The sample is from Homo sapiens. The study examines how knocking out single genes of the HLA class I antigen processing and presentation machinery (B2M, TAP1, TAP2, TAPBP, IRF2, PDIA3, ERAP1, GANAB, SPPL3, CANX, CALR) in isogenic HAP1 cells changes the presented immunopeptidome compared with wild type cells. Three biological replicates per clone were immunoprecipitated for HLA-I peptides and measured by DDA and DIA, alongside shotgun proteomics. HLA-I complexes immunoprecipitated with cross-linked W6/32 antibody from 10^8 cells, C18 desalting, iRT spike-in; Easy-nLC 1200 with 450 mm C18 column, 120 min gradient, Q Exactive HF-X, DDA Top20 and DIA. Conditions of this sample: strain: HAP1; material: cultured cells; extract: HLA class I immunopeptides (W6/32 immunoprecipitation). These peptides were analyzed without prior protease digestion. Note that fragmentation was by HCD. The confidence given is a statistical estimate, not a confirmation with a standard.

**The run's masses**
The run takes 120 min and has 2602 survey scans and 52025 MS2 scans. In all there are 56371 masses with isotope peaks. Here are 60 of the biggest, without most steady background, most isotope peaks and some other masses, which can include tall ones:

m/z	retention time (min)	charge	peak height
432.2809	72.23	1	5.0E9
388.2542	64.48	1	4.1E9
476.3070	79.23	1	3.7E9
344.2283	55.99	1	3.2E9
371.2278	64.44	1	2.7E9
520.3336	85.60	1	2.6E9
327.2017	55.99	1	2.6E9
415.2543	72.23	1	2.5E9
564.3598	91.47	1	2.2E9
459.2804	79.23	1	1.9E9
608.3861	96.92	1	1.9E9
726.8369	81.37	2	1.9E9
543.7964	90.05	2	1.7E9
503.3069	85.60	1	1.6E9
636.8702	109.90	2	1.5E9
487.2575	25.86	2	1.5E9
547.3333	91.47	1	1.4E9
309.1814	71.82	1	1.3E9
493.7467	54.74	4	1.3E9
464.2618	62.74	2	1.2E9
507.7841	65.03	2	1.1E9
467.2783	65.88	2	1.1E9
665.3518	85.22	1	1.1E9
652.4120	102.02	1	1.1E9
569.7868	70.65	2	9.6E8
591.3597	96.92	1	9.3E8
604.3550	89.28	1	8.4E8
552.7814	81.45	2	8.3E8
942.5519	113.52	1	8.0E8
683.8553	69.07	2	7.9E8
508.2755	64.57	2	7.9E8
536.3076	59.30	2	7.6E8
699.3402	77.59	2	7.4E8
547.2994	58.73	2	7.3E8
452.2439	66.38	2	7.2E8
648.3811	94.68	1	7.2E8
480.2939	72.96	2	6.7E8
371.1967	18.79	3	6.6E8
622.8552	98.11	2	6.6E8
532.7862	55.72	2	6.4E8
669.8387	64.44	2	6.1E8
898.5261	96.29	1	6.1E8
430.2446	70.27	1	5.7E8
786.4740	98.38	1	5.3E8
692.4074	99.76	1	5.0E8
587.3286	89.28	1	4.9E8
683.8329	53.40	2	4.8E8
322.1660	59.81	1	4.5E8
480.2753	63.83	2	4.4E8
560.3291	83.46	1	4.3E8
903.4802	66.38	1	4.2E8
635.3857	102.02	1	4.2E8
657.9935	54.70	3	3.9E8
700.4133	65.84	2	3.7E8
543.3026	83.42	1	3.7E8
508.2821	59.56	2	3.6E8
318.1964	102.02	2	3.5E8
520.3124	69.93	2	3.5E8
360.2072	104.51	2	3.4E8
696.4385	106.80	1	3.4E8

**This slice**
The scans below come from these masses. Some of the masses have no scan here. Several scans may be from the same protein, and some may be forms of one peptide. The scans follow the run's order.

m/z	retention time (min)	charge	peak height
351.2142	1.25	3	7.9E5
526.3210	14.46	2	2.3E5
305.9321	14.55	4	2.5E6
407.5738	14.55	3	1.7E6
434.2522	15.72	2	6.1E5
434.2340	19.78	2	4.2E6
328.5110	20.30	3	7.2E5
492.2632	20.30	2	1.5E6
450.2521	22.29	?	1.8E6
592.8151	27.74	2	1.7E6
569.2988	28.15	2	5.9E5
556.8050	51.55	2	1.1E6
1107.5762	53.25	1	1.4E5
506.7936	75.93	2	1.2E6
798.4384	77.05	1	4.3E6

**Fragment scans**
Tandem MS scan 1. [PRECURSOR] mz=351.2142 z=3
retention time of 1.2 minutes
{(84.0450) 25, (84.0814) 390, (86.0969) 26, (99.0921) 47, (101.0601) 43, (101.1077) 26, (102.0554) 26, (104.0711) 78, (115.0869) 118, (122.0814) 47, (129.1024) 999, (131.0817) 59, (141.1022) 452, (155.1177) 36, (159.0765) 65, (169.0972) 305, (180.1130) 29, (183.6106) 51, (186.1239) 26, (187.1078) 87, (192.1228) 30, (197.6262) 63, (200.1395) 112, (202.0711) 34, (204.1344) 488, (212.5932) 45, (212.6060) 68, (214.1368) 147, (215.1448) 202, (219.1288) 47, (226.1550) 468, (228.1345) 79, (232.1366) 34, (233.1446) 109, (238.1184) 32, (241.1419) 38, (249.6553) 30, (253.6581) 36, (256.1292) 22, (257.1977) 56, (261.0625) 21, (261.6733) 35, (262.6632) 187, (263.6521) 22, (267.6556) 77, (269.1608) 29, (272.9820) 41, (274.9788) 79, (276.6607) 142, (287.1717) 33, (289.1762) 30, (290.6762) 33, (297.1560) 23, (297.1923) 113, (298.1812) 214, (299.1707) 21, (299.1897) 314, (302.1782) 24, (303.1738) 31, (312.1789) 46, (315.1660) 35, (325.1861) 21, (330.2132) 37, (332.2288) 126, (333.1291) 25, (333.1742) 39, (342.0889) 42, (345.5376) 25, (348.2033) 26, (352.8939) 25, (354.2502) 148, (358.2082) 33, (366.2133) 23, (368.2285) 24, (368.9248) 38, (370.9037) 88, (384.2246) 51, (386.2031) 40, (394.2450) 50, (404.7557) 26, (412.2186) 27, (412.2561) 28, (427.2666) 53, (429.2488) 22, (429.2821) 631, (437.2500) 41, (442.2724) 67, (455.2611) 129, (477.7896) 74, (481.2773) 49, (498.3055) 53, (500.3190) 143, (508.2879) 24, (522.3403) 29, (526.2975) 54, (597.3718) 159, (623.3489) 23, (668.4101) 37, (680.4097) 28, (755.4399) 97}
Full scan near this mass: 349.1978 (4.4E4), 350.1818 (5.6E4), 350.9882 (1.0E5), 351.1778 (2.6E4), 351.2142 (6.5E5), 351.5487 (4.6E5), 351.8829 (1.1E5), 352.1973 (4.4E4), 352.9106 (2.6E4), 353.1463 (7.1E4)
Rank 1: PAKSAPAPKKG [confident, 99%]
Protein: Histone H2B type 1-K (H2BC12, O60814) (or a close relative)
Assignments: 204.1344 [y2], 332.2288 [y3], 429.2821 [y4], 215.1448 [y4²⁺], 500.3190 [y5], 597.3718 [y6], 299.1897 [y6²⁺], 668.4101 [y7], 755.4399 [y8], 442.2724 [y9²⁺], 477.7896 [y10²⁺], 169.0972 [b2], 297.1923 [b3], 384.2246 [b4], 455.2611 [b5], 228.1345 [b5²⁺], 276.6607 [b6²⁺], 623.3489 [b7], 312.1789 [b7²⁺], 186.1239 [y2-H2O], 187.1078 [y2-NH3], 412.2561 [y4-NH3], 290.6762 [y6-NH3²⁺], 366.2133 [b4-H2O], 183.6106 [b4-H2O²⁺], 437.2500 [b5-H2O], 219.1288 [b5-H2O²⁺], 267.6556 [b6-H2O²⁺], 303.1738 [b7-H2O²⁺], 141.1022 [a2], 427.2666 [a5], 345.5376 [precursor-NH3³⁺], 131.0817 [SA-CO internal], 159.0765 [SA internal], 200.1395 [AK internal], 226.1550 [PK internal], 238.1184 [SAP-H2O internal], 256.1292 [SAP internal], 257.1977 [KK internal], 269.1608 [AKS-H2O internal], 287.1717 [AKS internal], 354.2502 [PKK internal], 358.2082 [AKSA internal], 394.2450 [PAPK internal], 522.3403 [PAPKK internal], 84.0814 [Imm-K-NH3], 101.1077 [Imm-K]

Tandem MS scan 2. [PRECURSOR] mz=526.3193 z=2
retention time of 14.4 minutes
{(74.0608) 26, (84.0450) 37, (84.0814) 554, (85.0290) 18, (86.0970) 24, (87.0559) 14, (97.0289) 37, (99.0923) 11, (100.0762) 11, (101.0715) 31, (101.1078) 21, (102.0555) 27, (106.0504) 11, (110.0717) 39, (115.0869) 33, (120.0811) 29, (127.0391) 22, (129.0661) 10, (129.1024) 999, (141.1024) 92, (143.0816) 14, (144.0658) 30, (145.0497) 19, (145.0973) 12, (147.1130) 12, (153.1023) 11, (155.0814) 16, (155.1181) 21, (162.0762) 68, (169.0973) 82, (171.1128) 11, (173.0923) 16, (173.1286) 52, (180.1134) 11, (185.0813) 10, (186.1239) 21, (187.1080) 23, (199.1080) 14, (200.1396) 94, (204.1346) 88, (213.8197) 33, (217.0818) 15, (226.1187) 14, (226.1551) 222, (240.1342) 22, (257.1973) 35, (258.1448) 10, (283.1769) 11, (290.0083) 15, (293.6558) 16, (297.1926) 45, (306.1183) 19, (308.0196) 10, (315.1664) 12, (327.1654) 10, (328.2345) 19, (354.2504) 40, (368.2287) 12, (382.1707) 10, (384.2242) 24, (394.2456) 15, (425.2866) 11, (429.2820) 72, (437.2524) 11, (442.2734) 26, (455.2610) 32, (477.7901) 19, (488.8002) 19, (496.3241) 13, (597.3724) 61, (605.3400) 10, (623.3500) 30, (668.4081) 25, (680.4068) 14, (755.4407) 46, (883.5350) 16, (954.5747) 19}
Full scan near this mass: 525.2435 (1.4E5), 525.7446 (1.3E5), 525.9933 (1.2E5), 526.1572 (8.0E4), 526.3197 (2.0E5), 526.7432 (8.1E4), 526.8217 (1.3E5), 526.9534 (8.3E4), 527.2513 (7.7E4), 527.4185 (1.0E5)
Same neutral mass as scan 1, at another charge, but 13 min later. Recurring here: scan 1's b7, y2, y4, y6, y7, y8, y9²⁺ and y10²⁺.
Rank 1: PAKSAPAPKKG [confident, 99%]
Protein: Histone H2B type 1-K (H2BC12, O60814) (or a close relative)
Assignments: 204.1346 [y2], 429.2820 [y4], 597.3724 [y6], 668.4081 [y7], 755.4407 [y8], 883.5350 [y9], 442.2734 [y9²⁺], 954.5747 [y10], 477.7901 [y10²⁺], 169.0973 [b2], 297.1926 [b3], 384.2242 [b4], 455.2610 [b5], 623.3500 [b7], 488.8002 [b10²⁺], 186.1239 [y2-H2O], 187.1080 [y2-NH3], 437.2524 [b5-H2O], 605.3400 [b7-H2O], 141.1024 [a2], 84.0814 [Imm-K-NH3], 101.1078 [Imm-K]

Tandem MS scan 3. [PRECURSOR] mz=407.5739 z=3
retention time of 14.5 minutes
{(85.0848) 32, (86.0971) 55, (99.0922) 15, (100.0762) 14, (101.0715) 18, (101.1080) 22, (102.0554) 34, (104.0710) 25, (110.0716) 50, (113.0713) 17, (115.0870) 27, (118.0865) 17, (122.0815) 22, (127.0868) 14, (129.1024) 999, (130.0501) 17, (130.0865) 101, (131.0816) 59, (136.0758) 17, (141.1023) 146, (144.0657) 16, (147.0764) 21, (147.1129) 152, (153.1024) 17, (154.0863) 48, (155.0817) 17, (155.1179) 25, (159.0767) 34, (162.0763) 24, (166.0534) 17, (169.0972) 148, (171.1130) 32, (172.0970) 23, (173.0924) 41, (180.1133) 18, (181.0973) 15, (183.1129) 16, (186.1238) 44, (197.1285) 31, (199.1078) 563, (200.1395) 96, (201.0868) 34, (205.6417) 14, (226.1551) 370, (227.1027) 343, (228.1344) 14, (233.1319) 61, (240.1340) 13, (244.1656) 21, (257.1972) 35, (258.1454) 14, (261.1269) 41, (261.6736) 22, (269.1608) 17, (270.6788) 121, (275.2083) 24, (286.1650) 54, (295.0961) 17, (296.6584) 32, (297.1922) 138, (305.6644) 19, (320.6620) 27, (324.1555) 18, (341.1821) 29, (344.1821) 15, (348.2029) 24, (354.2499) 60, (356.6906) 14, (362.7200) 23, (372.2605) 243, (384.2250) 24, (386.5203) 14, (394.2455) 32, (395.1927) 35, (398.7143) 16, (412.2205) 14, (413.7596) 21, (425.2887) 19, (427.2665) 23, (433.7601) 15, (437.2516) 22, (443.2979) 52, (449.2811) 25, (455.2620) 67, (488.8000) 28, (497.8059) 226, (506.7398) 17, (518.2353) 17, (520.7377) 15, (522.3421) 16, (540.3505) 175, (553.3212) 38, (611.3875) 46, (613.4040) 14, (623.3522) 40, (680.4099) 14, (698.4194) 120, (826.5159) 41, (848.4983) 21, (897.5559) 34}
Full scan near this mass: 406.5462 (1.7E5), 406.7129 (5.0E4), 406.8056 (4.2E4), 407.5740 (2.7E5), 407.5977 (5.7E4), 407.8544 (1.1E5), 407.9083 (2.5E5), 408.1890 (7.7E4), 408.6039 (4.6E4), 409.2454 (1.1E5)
Rank 1: PEPAKSAPAPKK [confident, 99%]
Protein: Histone H2B type 1-K (H2BC12, O60814) (or a close relative)
Assignments: 147.1129 [y1], 275.2083 [y2], 372.2605 [y3], 443.2979 [y4], 540.3505 [y5], 270.6788 [y5²⁺], 611.3875 [y6], 698.4194 [y7], 826.5159 [y8], 413.7596 [y8²⁺], 897.5559 [y9], 449.2811 [y9²⁺], 497.8059 [y10²⁺], 227.1027 [b2], 324.1555 [b3], 395.1927 [b4], 305.6644 [b6²⁺], 341.1821 [b7²⁺], 129.1024 [y1-H2O], 130.0865 [y1-NH3], 257.1972 [y2-H2O], 354.2499 [y3-H2O], 425.2887 [y4-H2O], 680.4099 [y7-H2O], 488.8000 [y10-H2O²⁺], 553.3212 [y11-H2O²⁺], 296.6584 [b6-H2O²⁺], 199.1078 [a2], 131.0816 [SA-CO internal], 141.1023 [PA-CO internal], 159.0767 [SA internal], 169.0972 [PA internal], 200.1395 [AK internal], 226.1551 [PK internal], 240.1340 [APA internal], 297.1922 [PAK internal], 384.2250 [PAKS internal], 394.2455 [PAPK internal], 455.2620 [PAKSA internal], 101.1080 [Imm-K], 102.0554 [Imm-E]

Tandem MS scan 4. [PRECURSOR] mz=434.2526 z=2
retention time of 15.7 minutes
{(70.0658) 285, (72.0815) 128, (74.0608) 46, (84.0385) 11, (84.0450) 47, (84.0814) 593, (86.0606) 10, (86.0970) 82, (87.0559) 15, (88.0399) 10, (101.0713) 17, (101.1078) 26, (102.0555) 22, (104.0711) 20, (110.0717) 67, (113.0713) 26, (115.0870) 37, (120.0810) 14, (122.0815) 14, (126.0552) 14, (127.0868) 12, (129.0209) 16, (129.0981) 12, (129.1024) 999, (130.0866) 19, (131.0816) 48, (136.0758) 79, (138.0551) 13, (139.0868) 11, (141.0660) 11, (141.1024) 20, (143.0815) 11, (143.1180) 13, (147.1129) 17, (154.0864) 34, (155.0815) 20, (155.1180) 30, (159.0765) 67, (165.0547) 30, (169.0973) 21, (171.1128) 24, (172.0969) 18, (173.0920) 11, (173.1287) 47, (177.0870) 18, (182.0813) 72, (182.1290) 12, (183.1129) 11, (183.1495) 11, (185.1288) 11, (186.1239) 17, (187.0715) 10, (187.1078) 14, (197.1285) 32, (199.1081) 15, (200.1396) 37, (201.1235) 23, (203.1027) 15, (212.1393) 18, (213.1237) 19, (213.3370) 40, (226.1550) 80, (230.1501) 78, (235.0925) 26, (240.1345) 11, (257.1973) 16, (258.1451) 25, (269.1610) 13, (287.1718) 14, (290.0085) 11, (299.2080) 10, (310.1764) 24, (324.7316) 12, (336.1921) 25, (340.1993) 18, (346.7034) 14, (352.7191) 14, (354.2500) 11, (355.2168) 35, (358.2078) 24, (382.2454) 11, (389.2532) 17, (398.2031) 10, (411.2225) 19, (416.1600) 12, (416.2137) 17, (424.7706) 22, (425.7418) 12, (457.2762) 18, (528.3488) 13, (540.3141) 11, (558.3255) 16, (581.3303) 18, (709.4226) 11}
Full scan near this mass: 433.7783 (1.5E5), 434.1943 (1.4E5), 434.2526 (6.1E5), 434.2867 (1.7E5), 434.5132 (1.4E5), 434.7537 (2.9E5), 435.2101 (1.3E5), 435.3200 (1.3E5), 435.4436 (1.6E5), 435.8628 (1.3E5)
Rank 1: GTKAVTKY [probable, 90%]
Protein: Histone H2B type 1-K (H2BC12, O60814) (or a close relative)
Assignments: 182.0813 [y1], 310.1764 [y2], 411.2225 [y3], 581.3303 [y5], 709.4226 [y6], 355.2168 [y6²⁺], 159.0765 [b2], 287.1718 [b3], 358.2078 [b4], 457.2762 [b5], 558.3255 [b6], 346.7034 [y6-NH3²⁺], 141.0660 [b2-H2O], 269.1610 [b3-H2O], 340.1993 [b4-H2O], 540.3141 [b6-H2O], 131.0816 [a2], 425.7418 [precursor-NH3²⁺], 72.0815 [Imm-V], 74.0608 [Imm-T], 84.0814 [Imm-K-NH3], 101.1078 [Imm-K], 136.0758 [Imm-Y]

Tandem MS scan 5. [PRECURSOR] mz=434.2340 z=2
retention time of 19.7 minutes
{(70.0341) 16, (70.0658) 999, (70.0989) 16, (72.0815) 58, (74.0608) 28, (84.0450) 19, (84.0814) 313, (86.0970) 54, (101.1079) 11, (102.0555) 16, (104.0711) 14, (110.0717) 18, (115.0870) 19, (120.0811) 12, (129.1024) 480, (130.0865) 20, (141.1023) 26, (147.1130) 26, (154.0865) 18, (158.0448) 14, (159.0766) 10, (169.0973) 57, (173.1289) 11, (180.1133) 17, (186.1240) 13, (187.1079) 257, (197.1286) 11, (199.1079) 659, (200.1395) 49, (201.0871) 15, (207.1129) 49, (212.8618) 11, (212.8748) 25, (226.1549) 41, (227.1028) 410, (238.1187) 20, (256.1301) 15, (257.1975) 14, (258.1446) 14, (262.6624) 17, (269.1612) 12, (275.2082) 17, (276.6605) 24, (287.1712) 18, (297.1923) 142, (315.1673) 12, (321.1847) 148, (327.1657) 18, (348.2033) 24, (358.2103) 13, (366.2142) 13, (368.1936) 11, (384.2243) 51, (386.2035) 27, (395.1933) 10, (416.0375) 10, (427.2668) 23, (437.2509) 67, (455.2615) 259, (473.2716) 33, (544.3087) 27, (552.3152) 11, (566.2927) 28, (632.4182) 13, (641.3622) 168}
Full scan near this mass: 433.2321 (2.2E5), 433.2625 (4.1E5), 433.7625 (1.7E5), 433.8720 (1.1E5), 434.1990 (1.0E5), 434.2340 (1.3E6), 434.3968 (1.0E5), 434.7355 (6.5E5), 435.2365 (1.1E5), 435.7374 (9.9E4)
Compared with scan 3, the neutral mass is about 353.25 Da lighter. Recurring here: that scan's b2 and b4. Shifted by that mass, divided by the ion's charge: that scan's y5 to 187.1079 (y2 here), y6 to 258.1446 (y3 here), y8 to 473.2716 (y5 here), y9 to 544.3087 (y6 here), y10²⁺ to 321.1847 (y7²⁺ here).
Rank 1: PEPAKSAPA [confident, 98%]
Protein: Histone H2B type 1-K (H2BC12, O60814) (or a close relative)
Assignments: 187.1079 [y2], 258.1446 [y3], 473.2716 [y5], 544.3087 [y6], 641.3622 [y7], 321.1847 [y7²⁺], 227.1028 [b2], 395.1933 [b4], 169.0973 [y2-H2O], 327.1657 [y4-H2O], 455.2615 [y5-H2O], 199.1079 [a2], 159.0766 [SA internal], 200.1395 [AK internal], 238.1187 [SAP-H2O internal], 256.1301 [SAP internal], 269.1612 [AKS-H2O internal], 287.1712 [AKS internal], 297.1923 [PAK internal], 358.2103 [AKSA internal], 384.2243 [PAKS internal], 552.3152 [PAKSAP internal], 70.0658 [Imm-P], 84.0450 [Imm-E-H2O], 84.0814 [Imm-K-NH3], 101.1079 [Imm-K], 102.0555 [Imm-E]

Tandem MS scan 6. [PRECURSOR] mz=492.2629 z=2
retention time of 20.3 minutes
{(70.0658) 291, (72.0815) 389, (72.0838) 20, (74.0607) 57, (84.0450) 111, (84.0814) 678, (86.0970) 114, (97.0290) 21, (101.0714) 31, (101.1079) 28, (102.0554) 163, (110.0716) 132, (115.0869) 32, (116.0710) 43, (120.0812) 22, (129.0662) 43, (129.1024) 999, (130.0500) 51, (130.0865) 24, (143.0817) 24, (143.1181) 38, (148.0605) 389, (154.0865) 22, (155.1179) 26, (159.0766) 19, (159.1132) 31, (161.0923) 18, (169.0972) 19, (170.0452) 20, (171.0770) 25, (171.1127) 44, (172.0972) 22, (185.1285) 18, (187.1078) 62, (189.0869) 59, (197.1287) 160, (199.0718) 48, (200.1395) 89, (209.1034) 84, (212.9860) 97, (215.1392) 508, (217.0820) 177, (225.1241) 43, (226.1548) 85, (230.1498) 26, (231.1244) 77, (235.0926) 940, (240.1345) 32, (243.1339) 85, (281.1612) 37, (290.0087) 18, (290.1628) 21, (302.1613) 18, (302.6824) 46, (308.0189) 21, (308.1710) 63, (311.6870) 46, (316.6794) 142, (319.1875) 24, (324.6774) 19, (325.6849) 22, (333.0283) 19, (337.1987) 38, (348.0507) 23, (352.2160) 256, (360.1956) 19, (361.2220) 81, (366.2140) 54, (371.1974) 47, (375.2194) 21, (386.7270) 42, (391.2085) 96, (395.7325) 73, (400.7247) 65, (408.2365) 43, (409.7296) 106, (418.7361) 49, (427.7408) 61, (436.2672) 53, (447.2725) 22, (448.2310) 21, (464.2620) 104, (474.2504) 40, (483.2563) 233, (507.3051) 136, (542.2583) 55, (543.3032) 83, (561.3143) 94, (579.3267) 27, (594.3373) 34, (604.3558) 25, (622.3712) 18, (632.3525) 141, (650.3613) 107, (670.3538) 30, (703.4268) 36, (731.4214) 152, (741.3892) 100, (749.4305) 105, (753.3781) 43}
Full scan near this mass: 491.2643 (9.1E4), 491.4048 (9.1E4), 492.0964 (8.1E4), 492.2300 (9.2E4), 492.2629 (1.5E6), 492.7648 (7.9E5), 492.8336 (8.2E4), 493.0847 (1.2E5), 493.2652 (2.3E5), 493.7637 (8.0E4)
Rank 1: ELAKHAVSE [confident, 99%]
Protein: Histone H2B type 1-K (H2BC12, O60814) (or a close relative)
Assignments: 148.0605 [y1], 235.0926 [y2], 542.2583 [y5], 670.3538 [y6], 741.3892 [y7], 371.1974 [y7²⁺], 427.7408 [y8²⁺], 243.1339 [b2], 579.3267 [b5], 290.1628 [b5²⁺], 650.3613 [b6], 325.6849 [b6²⁺], 749.4305 [b7], 375.2194 [b7²⁺], 418.7361 [b8²⁺], 130.0500 [y1-H2O], 217.0820 [y2-H2O], 225.1241 [b2-H2O], 561.3143 [b5-H2O], 281.1612 [b5-H2O²⁺], 632.3525 [b6-H2O], 316.6794 [b6-H2O²⁺], 731.4214 [b7-H2O], 366.2140 [b7-H2O²⁺], 409.7296 [b8-H2O²⁺], 102.0554 [a1], 215.1392 [a2], 622.3712 [a6], 483.2563 [precursor-H2O²⁺], 143.1181 [AV-CO internal], 159.1132 [VS-CO internal], 169.0972 [VS-H2O internal], 171.1127 [AV internal], 185.1285 [LA internal], 187.1078 [VS internal], 200.1395 [AK internal], 209.1034 [HA internal], 308.1710 [HAV internal], 337.1987 [AKH internal], 408.2365 [AKHA internal], 436.2672 [KHAV internal], 72.0815 [Imm-V], 84.0450 [Imm-E-H2O], 84.0814 [Imm-K-NH3], 86.0970 [Imm-L/I], 101.1079 [Imm-K], 110.0716 [Imm-H]

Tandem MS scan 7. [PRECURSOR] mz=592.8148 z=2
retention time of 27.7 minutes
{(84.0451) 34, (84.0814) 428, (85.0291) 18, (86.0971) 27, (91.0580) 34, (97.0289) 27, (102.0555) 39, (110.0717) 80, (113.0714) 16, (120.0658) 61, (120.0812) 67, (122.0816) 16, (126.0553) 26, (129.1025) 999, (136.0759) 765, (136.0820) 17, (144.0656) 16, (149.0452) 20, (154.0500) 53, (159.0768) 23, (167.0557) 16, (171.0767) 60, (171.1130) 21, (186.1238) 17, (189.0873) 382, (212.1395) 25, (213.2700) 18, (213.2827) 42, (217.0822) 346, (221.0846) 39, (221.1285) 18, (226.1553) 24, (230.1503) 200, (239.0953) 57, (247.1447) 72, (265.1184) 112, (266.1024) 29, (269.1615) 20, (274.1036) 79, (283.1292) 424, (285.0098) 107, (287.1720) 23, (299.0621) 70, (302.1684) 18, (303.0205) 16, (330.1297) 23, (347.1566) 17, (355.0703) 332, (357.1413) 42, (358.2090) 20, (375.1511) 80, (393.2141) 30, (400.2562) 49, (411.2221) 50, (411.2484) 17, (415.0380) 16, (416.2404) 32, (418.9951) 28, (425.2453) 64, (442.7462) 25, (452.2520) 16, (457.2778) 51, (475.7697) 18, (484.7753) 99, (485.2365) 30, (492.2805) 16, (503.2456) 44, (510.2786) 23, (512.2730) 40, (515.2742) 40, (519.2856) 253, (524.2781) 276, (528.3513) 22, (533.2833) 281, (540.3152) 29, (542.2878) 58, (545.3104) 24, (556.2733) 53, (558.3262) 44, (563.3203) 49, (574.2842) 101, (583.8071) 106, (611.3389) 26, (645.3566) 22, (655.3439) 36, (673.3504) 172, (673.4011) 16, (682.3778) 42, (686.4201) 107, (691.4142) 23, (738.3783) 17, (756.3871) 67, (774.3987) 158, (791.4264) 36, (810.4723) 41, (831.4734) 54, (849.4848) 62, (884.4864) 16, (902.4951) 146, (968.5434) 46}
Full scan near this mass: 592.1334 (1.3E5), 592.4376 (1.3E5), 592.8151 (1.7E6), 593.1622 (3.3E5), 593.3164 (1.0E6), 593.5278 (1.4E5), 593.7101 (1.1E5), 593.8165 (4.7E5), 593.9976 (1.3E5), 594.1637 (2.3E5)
Rank 1: SEGTKAVTKYT [confident, 99%]
Protein: Histone H2B type 1-K (H2BC12, O60814) (or a close relative)
Assignments: 120.0658 [y1], 283.1292 [y2], 411.2221 [y3], 512.2730 [y4], 611.3389 [y5], 682.3778 [y6], 810.4723 [y7], 968.5434 [y9], 484.7753 [y9²⁺], 217.0822 [b2], 274.1036 [b3], 375.1511 [b4], 503.2456 [b5], 574.2842 [b6], 673.3504 [b7], 774.3987 [b8], 902.4951 [b9], 533.2833 [b10²⁺], 102.0555 [y1-H2O], 265.1184 [y2-H2O], 393.2141 [y3-H2O], 475.7697 [y9-H2O²⁺], 357.1413 [b4-H2O], 485.2365 [b5-H2O], 556.2733 [b6-H2O], 655.3439 [b7-H2O], 756.3871 [b8-H2O], 884.4864 [b9-H2O], 442.7462 [b9-H2O²⁺], 524.2781 [b10-H2O²⁺], 189.0873 [a2], 347.1566 [a4], 645.3566 [a7], 583.8071 [precursor-H2O²⁺], 159.0768 [GT internal], 171.1130 [AV internal], 212.1395 [TK-H2O internal], 230.1503 [TK internal], 269.1615 [GTK-H2O internal], 287.1720 [GTK internal], 358.2090 [GTKA internal], 400.2562 [TKAV internal], 492.2805 [VTKY internal], 84.0451 [Imm-E-H2O], 84.0814 [Imm-K-NH3], 136.0759 [Imm-Y]

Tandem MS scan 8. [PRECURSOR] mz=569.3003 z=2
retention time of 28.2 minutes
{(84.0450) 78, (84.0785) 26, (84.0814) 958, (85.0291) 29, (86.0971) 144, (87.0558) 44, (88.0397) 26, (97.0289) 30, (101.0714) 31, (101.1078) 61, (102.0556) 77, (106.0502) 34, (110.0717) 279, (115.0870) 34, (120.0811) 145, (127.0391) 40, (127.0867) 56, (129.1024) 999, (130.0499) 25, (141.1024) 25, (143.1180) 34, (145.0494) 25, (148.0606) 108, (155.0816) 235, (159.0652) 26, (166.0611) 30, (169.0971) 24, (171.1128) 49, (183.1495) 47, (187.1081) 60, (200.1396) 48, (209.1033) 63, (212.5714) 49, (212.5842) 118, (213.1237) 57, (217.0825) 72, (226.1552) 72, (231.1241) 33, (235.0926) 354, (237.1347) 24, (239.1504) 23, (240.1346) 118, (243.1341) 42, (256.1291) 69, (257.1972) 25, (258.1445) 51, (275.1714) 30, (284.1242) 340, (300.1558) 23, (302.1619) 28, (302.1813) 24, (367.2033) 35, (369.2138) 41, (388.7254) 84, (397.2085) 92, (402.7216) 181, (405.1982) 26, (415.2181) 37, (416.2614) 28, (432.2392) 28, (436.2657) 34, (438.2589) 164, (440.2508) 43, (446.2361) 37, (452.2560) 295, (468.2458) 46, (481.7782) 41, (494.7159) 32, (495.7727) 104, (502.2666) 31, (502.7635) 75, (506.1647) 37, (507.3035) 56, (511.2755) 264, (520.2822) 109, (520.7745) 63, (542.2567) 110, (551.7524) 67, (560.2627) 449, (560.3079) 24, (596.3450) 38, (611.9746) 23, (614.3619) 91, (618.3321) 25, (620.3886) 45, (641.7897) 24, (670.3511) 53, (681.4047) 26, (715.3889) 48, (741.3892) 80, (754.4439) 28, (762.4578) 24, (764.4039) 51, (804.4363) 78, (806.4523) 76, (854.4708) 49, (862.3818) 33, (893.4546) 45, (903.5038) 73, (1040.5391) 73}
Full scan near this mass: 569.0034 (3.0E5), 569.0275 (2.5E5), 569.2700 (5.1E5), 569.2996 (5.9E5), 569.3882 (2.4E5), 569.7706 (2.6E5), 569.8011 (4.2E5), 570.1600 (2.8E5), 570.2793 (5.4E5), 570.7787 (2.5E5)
Compared with scan 6, the neutral mass is about 154.07 Da heavier. The peaks in common include scan 6's y1, y2, y5, y6 and y7. Moved by the same mass, divided by the ion's charge: that scan's b2 to 397.2085 (b4 here), b5²⁺ to 367.2033 (b7²⁺ here), b6 to 804.4363 (b8 here), b6²⁺ to 402.7216 (b8²⁺ here), b7 to 903.5038 (b9 here).
Rank 1: PGELAKHAVSE [confident, 99%]
Protein: Histone H2B type 1-K (H2BC12, O60814) (or a close relative)
Assignments: 148.0606 [y1], 235.0926 [y2], 405.1982 [y4], 542.2567 [y5], 670.3511 [y6], 741.3892 [y7], 854.4708 [y8], 1040.5391 [y10], 520.7745 [y10²⁺], 155.0816 [b2], 284.1242 [b3], 397.2085 [b4], 468.2458 [b5], 596.3450 [b6], 367.2033 [b7²⁺], 804.4363 [b8], 402.7216 [b8²⁺], 903.5038 [b9], 452.2560 [b9²⁺], 495.7727 [b10²⁺], 130.0499 [y1-H2O], 217.0825 [y2-H2O], 715.3889 [b7-H2O], 127.0867 [a2], 256.1291 [a3], 369.2138 [a4], 440.2508 [a5], 240.1346 [AVS-H2O internal], 258.1445 [AVS internal], 300.1558 [GEL internal], 436.2657 [KHAV internal], 84.0450 [Imm-E-H2O], 84.0814 [Imm-K-NH3], 86.0971 [Imm-L/I], 101.1078 [Imm-K], 102.0556 [Imm-E], 110.0717 [Imm-H]

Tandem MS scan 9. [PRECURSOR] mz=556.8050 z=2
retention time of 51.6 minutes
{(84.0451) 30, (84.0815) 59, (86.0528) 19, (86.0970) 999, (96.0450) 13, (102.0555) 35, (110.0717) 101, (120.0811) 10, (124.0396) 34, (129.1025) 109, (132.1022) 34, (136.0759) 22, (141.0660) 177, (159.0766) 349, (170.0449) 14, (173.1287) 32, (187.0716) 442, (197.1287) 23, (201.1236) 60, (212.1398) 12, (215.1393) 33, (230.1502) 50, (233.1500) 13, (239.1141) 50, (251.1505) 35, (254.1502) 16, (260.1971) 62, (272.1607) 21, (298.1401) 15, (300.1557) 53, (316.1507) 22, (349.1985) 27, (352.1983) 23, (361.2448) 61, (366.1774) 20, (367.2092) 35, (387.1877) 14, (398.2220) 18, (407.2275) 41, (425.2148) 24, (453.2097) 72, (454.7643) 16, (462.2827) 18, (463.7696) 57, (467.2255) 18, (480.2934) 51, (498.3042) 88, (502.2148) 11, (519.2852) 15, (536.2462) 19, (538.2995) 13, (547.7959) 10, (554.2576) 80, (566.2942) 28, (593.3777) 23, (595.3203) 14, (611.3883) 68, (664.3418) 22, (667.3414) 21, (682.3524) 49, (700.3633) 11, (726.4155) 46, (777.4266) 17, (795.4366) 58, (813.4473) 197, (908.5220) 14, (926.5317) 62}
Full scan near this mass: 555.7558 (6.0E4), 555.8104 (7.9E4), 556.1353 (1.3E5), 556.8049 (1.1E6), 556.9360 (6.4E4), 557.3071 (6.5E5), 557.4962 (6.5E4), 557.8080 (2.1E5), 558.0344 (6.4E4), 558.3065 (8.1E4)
Rank 1: GEISDIHTKL [confident, 99%]
Protein: Serine/threonine-protein kinase TBK1 (TBK1, Q9UHD2)
Assignments: 132.1022 [y1], 260.1971 [y2], 361.2448 [y3], 498.3042 [y4], 611.3883 [y5], 726.4155 [y6], 813.4473 [y7], 407.2275 [y7²⁺], 926.5317 [y8], 463.7696 [y8²⁺], 187.0716 [b2], 300.1557 [b3], 387.1877 [b4], 502.2148 [b5], 480.2934 [y4-H2O], 593.3777 [y5-H2O], 795.4366 [y7-H2O], 398.2220 [y7-H2O²⁺], 908.5220 [y8-H2O], 454.7643 [y8-H2O²⁺], 519.2852 [y9-H2O²⁺], 159.0766 [a2], 272.1607 [a3], 547.7959 [precursor-H2O²⁺], 173.1287 [IS-CO internal], 201.1236 [IS internal], 212.1398 [TK-H2O internal], 230.1502 [TK internal], 239.1141 [HT internal], 251.1505 [IH internal], 298.1401 [ISD-H2O internal], 316.1507 [ISD internal], 349.1985 [HTK-H2O internal], 352.1983 [IHT internal], 366.1774 [DIH internal], 367.2092 [HTK internal], 453.2097 [SDIH internal], 467.2255 [DIHT internal], 84.0451 [Imm-E-H2O], 84.0815 [Imm-K-NH3], 86.0970 [Imm-L/I], 102.0555 [Imm-E], 110.0717 [Imm-H]

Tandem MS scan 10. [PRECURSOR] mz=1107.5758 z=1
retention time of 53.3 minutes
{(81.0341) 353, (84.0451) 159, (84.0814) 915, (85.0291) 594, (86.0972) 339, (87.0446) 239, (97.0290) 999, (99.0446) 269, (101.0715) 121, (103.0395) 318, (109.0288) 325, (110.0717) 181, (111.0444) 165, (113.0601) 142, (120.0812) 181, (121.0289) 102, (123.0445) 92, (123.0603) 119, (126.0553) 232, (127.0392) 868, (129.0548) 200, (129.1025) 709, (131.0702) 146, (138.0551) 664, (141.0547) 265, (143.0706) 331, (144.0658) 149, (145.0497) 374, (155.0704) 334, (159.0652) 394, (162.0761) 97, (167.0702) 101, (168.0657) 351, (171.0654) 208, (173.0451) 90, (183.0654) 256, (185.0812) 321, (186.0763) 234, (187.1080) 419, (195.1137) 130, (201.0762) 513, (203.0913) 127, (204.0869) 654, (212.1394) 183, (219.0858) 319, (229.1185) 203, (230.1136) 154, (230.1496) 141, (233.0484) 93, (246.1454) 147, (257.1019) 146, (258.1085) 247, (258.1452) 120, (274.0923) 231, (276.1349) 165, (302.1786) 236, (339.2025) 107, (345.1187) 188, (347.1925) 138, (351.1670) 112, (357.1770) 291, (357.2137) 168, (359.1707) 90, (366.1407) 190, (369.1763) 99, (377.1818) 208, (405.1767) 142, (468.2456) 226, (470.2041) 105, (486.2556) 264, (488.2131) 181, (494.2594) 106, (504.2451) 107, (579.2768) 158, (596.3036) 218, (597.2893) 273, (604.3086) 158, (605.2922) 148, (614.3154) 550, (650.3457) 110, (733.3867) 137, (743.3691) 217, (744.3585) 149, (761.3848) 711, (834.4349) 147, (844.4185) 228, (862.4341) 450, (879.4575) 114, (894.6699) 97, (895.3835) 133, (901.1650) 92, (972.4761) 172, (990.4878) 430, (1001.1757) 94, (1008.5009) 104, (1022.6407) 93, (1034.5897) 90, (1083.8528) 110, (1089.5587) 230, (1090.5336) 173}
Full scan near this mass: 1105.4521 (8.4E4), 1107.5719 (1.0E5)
Rank 1: KEVEQFTQV [confident, 99%]
Protein: NADH dehydrogenase [ubiquinone] 1 beta subcomplex subunit 10 (NDUFB10, O96000)
Assignments: 246.1454 [y2], 347.1925 [y3], 494.2594 [y4], 258.1452 [b2], 357.2137 [b3], 486.2556 [b4], 614.3154 [b5], 761.3848 [b6], 862.4341 [b7], 990.4878 [b8], 604.3086 [y5-H2O], 605.2922 [y5-NH3], 468.2456 [b4-H2O], 596.3036 [b5-H2O], 597.2893 [b5-NH3], 743.3691 [b6-H2O], 744.3585 [b6-NH3], 844.4185 [b7-H2O], 972.4761 [b8-H2O], 230.1496 [a2], 733.3867 [a6], 834.4349 [a7], 1089.5587 [precursor-H2O], 1090.5336 [precursor-NH3], 357.1770 [VEQ internal], 359.1707 [QFT-H2O internal], 377.1818 [QFT internal], 405.1767 [EQF internal], 504.2451 [VEQF internal], 84.0451 [Imm-E-H2O], 84.0814 [Imm-K-NH3], 101.0715 [Imm-Q], 120.0812 [Imm-F]

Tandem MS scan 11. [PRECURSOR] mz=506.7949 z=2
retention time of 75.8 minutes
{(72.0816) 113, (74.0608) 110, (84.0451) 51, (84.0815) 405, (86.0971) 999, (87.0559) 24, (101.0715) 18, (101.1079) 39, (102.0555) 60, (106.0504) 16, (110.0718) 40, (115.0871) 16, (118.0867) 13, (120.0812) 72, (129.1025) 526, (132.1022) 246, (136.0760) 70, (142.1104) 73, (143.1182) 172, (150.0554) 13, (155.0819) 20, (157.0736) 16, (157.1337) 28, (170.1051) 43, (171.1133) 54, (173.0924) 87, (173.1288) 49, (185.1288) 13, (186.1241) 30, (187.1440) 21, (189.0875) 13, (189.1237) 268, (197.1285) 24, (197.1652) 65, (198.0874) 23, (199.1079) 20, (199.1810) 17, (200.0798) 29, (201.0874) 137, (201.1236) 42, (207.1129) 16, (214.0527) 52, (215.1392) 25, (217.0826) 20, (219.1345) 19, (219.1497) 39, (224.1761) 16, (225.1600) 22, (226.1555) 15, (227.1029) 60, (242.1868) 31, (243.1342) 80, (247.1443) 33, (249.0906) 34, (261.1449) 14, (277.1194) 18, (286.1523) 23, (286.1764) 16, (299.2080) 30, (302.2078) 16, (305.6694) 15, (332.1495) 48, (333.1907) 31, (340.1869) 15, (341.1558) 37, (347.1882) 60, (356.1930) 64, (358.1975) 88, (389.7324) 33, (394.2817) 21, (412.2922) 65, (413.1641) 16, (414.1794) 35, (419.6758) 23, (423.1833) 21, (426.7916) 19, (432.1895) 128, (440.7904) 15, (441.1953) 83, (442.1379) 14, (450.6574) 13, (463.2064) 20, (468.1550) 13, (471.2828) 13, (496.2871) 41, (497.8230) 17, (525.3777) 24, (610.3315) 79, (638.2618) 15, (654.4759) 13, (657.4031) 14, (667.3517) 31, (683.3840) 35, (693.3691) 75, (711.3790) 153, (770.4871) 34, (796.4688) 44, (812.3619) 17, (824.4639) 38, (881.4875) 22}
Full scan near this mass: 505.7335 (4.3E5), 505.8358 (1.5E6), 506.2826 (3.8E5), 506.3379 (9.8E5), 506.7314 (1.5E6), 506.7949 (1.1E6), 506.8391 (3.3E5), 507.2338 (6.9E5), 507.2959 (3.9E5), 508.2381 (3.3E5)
Rank 1: REPLNTIGL [confident, 99%]
Protein: Serine/threonine-protein kinase TBK1 (TBK1, Q9UHD2)
Assignments: 132.1022 [y1], 189.1237 [y2], 302.2078 [y3], 286.1523 [b2], 496.2871 [b4], 610.3315 [b5], 305.6694 [b5²⁺], 711.3790 [b6], 356.1930 [b6²⁺], 824.4639 [b7], 881.4875 [b8], 171.1133 [y2-H2O], 693.3691 [b6-H2O], 347.1882 [b6-H2O²⁺], 683.3840 [a6], 796.4688 [a7], 340.1869 [EPL internal], 74.0608 [Imm-T], 84.0451 [Imm-E-H2O], 86.0971 [Imm-L/I], 87.0559 [Imm-N], 102.0555 [Imm-E]

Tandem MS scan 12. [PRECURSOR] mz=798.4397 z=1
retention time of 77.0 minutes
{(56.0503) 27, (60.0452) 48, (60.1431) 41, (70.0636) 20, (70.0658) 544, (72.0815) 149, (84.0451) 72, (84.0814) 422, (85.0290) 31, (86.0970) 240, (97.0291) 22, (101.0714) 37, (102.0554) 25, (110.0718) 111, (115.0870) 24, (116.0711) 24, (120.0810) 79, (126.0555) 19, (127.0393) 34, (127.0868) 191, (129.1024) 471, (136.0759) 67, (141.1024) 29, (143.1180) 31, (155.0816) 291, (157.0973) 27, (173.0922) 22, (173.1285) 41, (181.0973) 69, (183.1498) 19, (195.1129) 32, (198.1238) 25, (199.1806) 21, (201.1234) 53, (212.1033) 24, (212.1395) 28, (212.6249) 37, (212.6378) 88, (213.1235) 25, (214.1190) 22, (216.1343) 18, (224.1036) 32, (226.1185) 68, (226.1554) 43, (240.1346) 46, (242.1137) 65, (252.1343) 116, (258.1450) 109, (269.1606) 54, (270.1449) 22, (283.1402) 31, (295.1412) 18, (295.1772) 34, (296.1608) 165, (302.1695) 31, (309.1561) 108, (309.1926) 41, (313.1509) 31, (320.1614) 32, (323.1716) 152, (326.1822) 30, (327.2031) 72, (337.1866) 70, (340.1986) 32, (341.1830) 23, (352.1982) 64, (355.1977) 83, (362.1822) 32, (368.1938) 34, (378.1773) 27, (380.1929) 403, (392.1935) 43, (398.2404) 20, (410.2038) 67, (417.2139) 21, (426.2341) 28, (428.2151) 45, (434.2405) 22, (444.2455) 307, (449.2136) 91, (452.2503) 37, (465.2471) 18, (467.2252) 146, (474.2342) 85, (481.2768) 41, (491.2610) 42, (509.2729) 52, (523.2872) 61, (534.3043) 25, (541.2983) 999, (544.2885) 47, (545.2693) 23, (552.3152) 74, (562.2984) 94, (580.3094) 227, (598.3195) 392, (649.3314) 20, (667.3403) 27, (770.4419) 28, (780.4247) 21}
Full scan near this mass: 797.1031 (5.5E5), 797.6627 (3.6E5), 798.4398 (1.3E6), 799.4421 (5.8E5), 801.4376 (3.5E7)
Rank 1: SLGPPGASL [confident, 99%]
Protein: Semaphorin-6A (SEMA6A, Q9H2E6)
Assignments: 444.2455 [y5], 541.2983 [y6], 598.3195 [y7], 201.1234 [b2], 258.1450 [b3], 355.1977 [b4], 452.2503 [b5], 509.2729 [b6], 580.3094 [b7], 667.3403 [b8], 426.2341 [y5-H2O], 523.2872 [y6-H2O], 337.1866 [b4-H2O], 434.2405 [b5-H2O], 491.2610 [b6-H2O], 562.2984 [b7-H2O], 649.3314 [b8-H2O], 60.0452 [a1], 173.1285 [a2], 327.2031 [a4], 481.2768 [a6], 552.3152 [a7], 780.4247 [precursor-H2O], 127.0868 [GP-CO internal], 155.0816 [GP internal], 195.1129 [PP internal], 226.1185 [PGA internal], 252.1343 [GPP internal], 309.1561 [GPPG internal], 313.1509 [PGAS internal], 323.1716 [PPGA internal], 410.2038 [PPGAS internal], 70.0658 [Imm-P], 86.0970 [Imm-L/I]

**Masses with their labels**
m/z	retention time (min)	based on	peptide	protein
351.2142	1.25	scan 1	PAKSAPAPKKG	H2BC12 (or a close relative)
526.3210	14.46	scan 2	PAKSAPAPKKG	H2BC12 (or a close relative)
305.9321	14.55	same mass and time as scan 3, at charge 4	PEPAKSAPAPKK	H2BC12 (or a close relative)
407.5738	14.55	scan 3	PEPAKSAPAPKK	H2BC12 (or a close relative)
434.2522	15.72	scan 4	GTKAVTKY	H2BC12 (or a close relative)
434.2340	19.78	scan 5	PEPAKSAPA	H2BC12 (or a close relative)
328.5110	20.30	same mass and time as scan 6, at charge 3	ELAKHAVSE	H2BC12 (or a close relative)
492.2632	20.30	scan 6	ELAKHAVSE	H2BC12 (or a close relative)
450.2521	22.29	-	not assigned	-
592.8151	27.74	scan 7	SEGTKAVTKYT	H2BC12 (or a close relative)
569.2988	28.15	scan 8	PGELAKHAVSE	H2BC12 (or a close relative)
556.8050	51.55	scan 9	GEISDIHTKL	TBK1
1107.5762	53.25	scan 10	KEVEQFTQV	NDUFB10
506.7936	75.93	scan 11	REPLNTIGL	TBK1
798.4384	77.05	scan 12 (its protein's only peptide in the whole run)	SLGPPGASL	SEMA6A (rests on one peptide)

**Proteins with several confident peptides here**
- Scans 1, 2, 3, 4, 5, 6, 7 and 8: 7 peptides of Histone H2B type 1-K (H2BC12, O60814). These scans cover residues 2-14 and 104-123 of its 126 residues. Each could also come from a close relative.
- Scans 9 and 11: 2 peptides of Serine/threonine-protein kinase TBK1 (TBK1, Q9UHD2). These scans cover residues 384-392 and 496-505 of its 729 residues.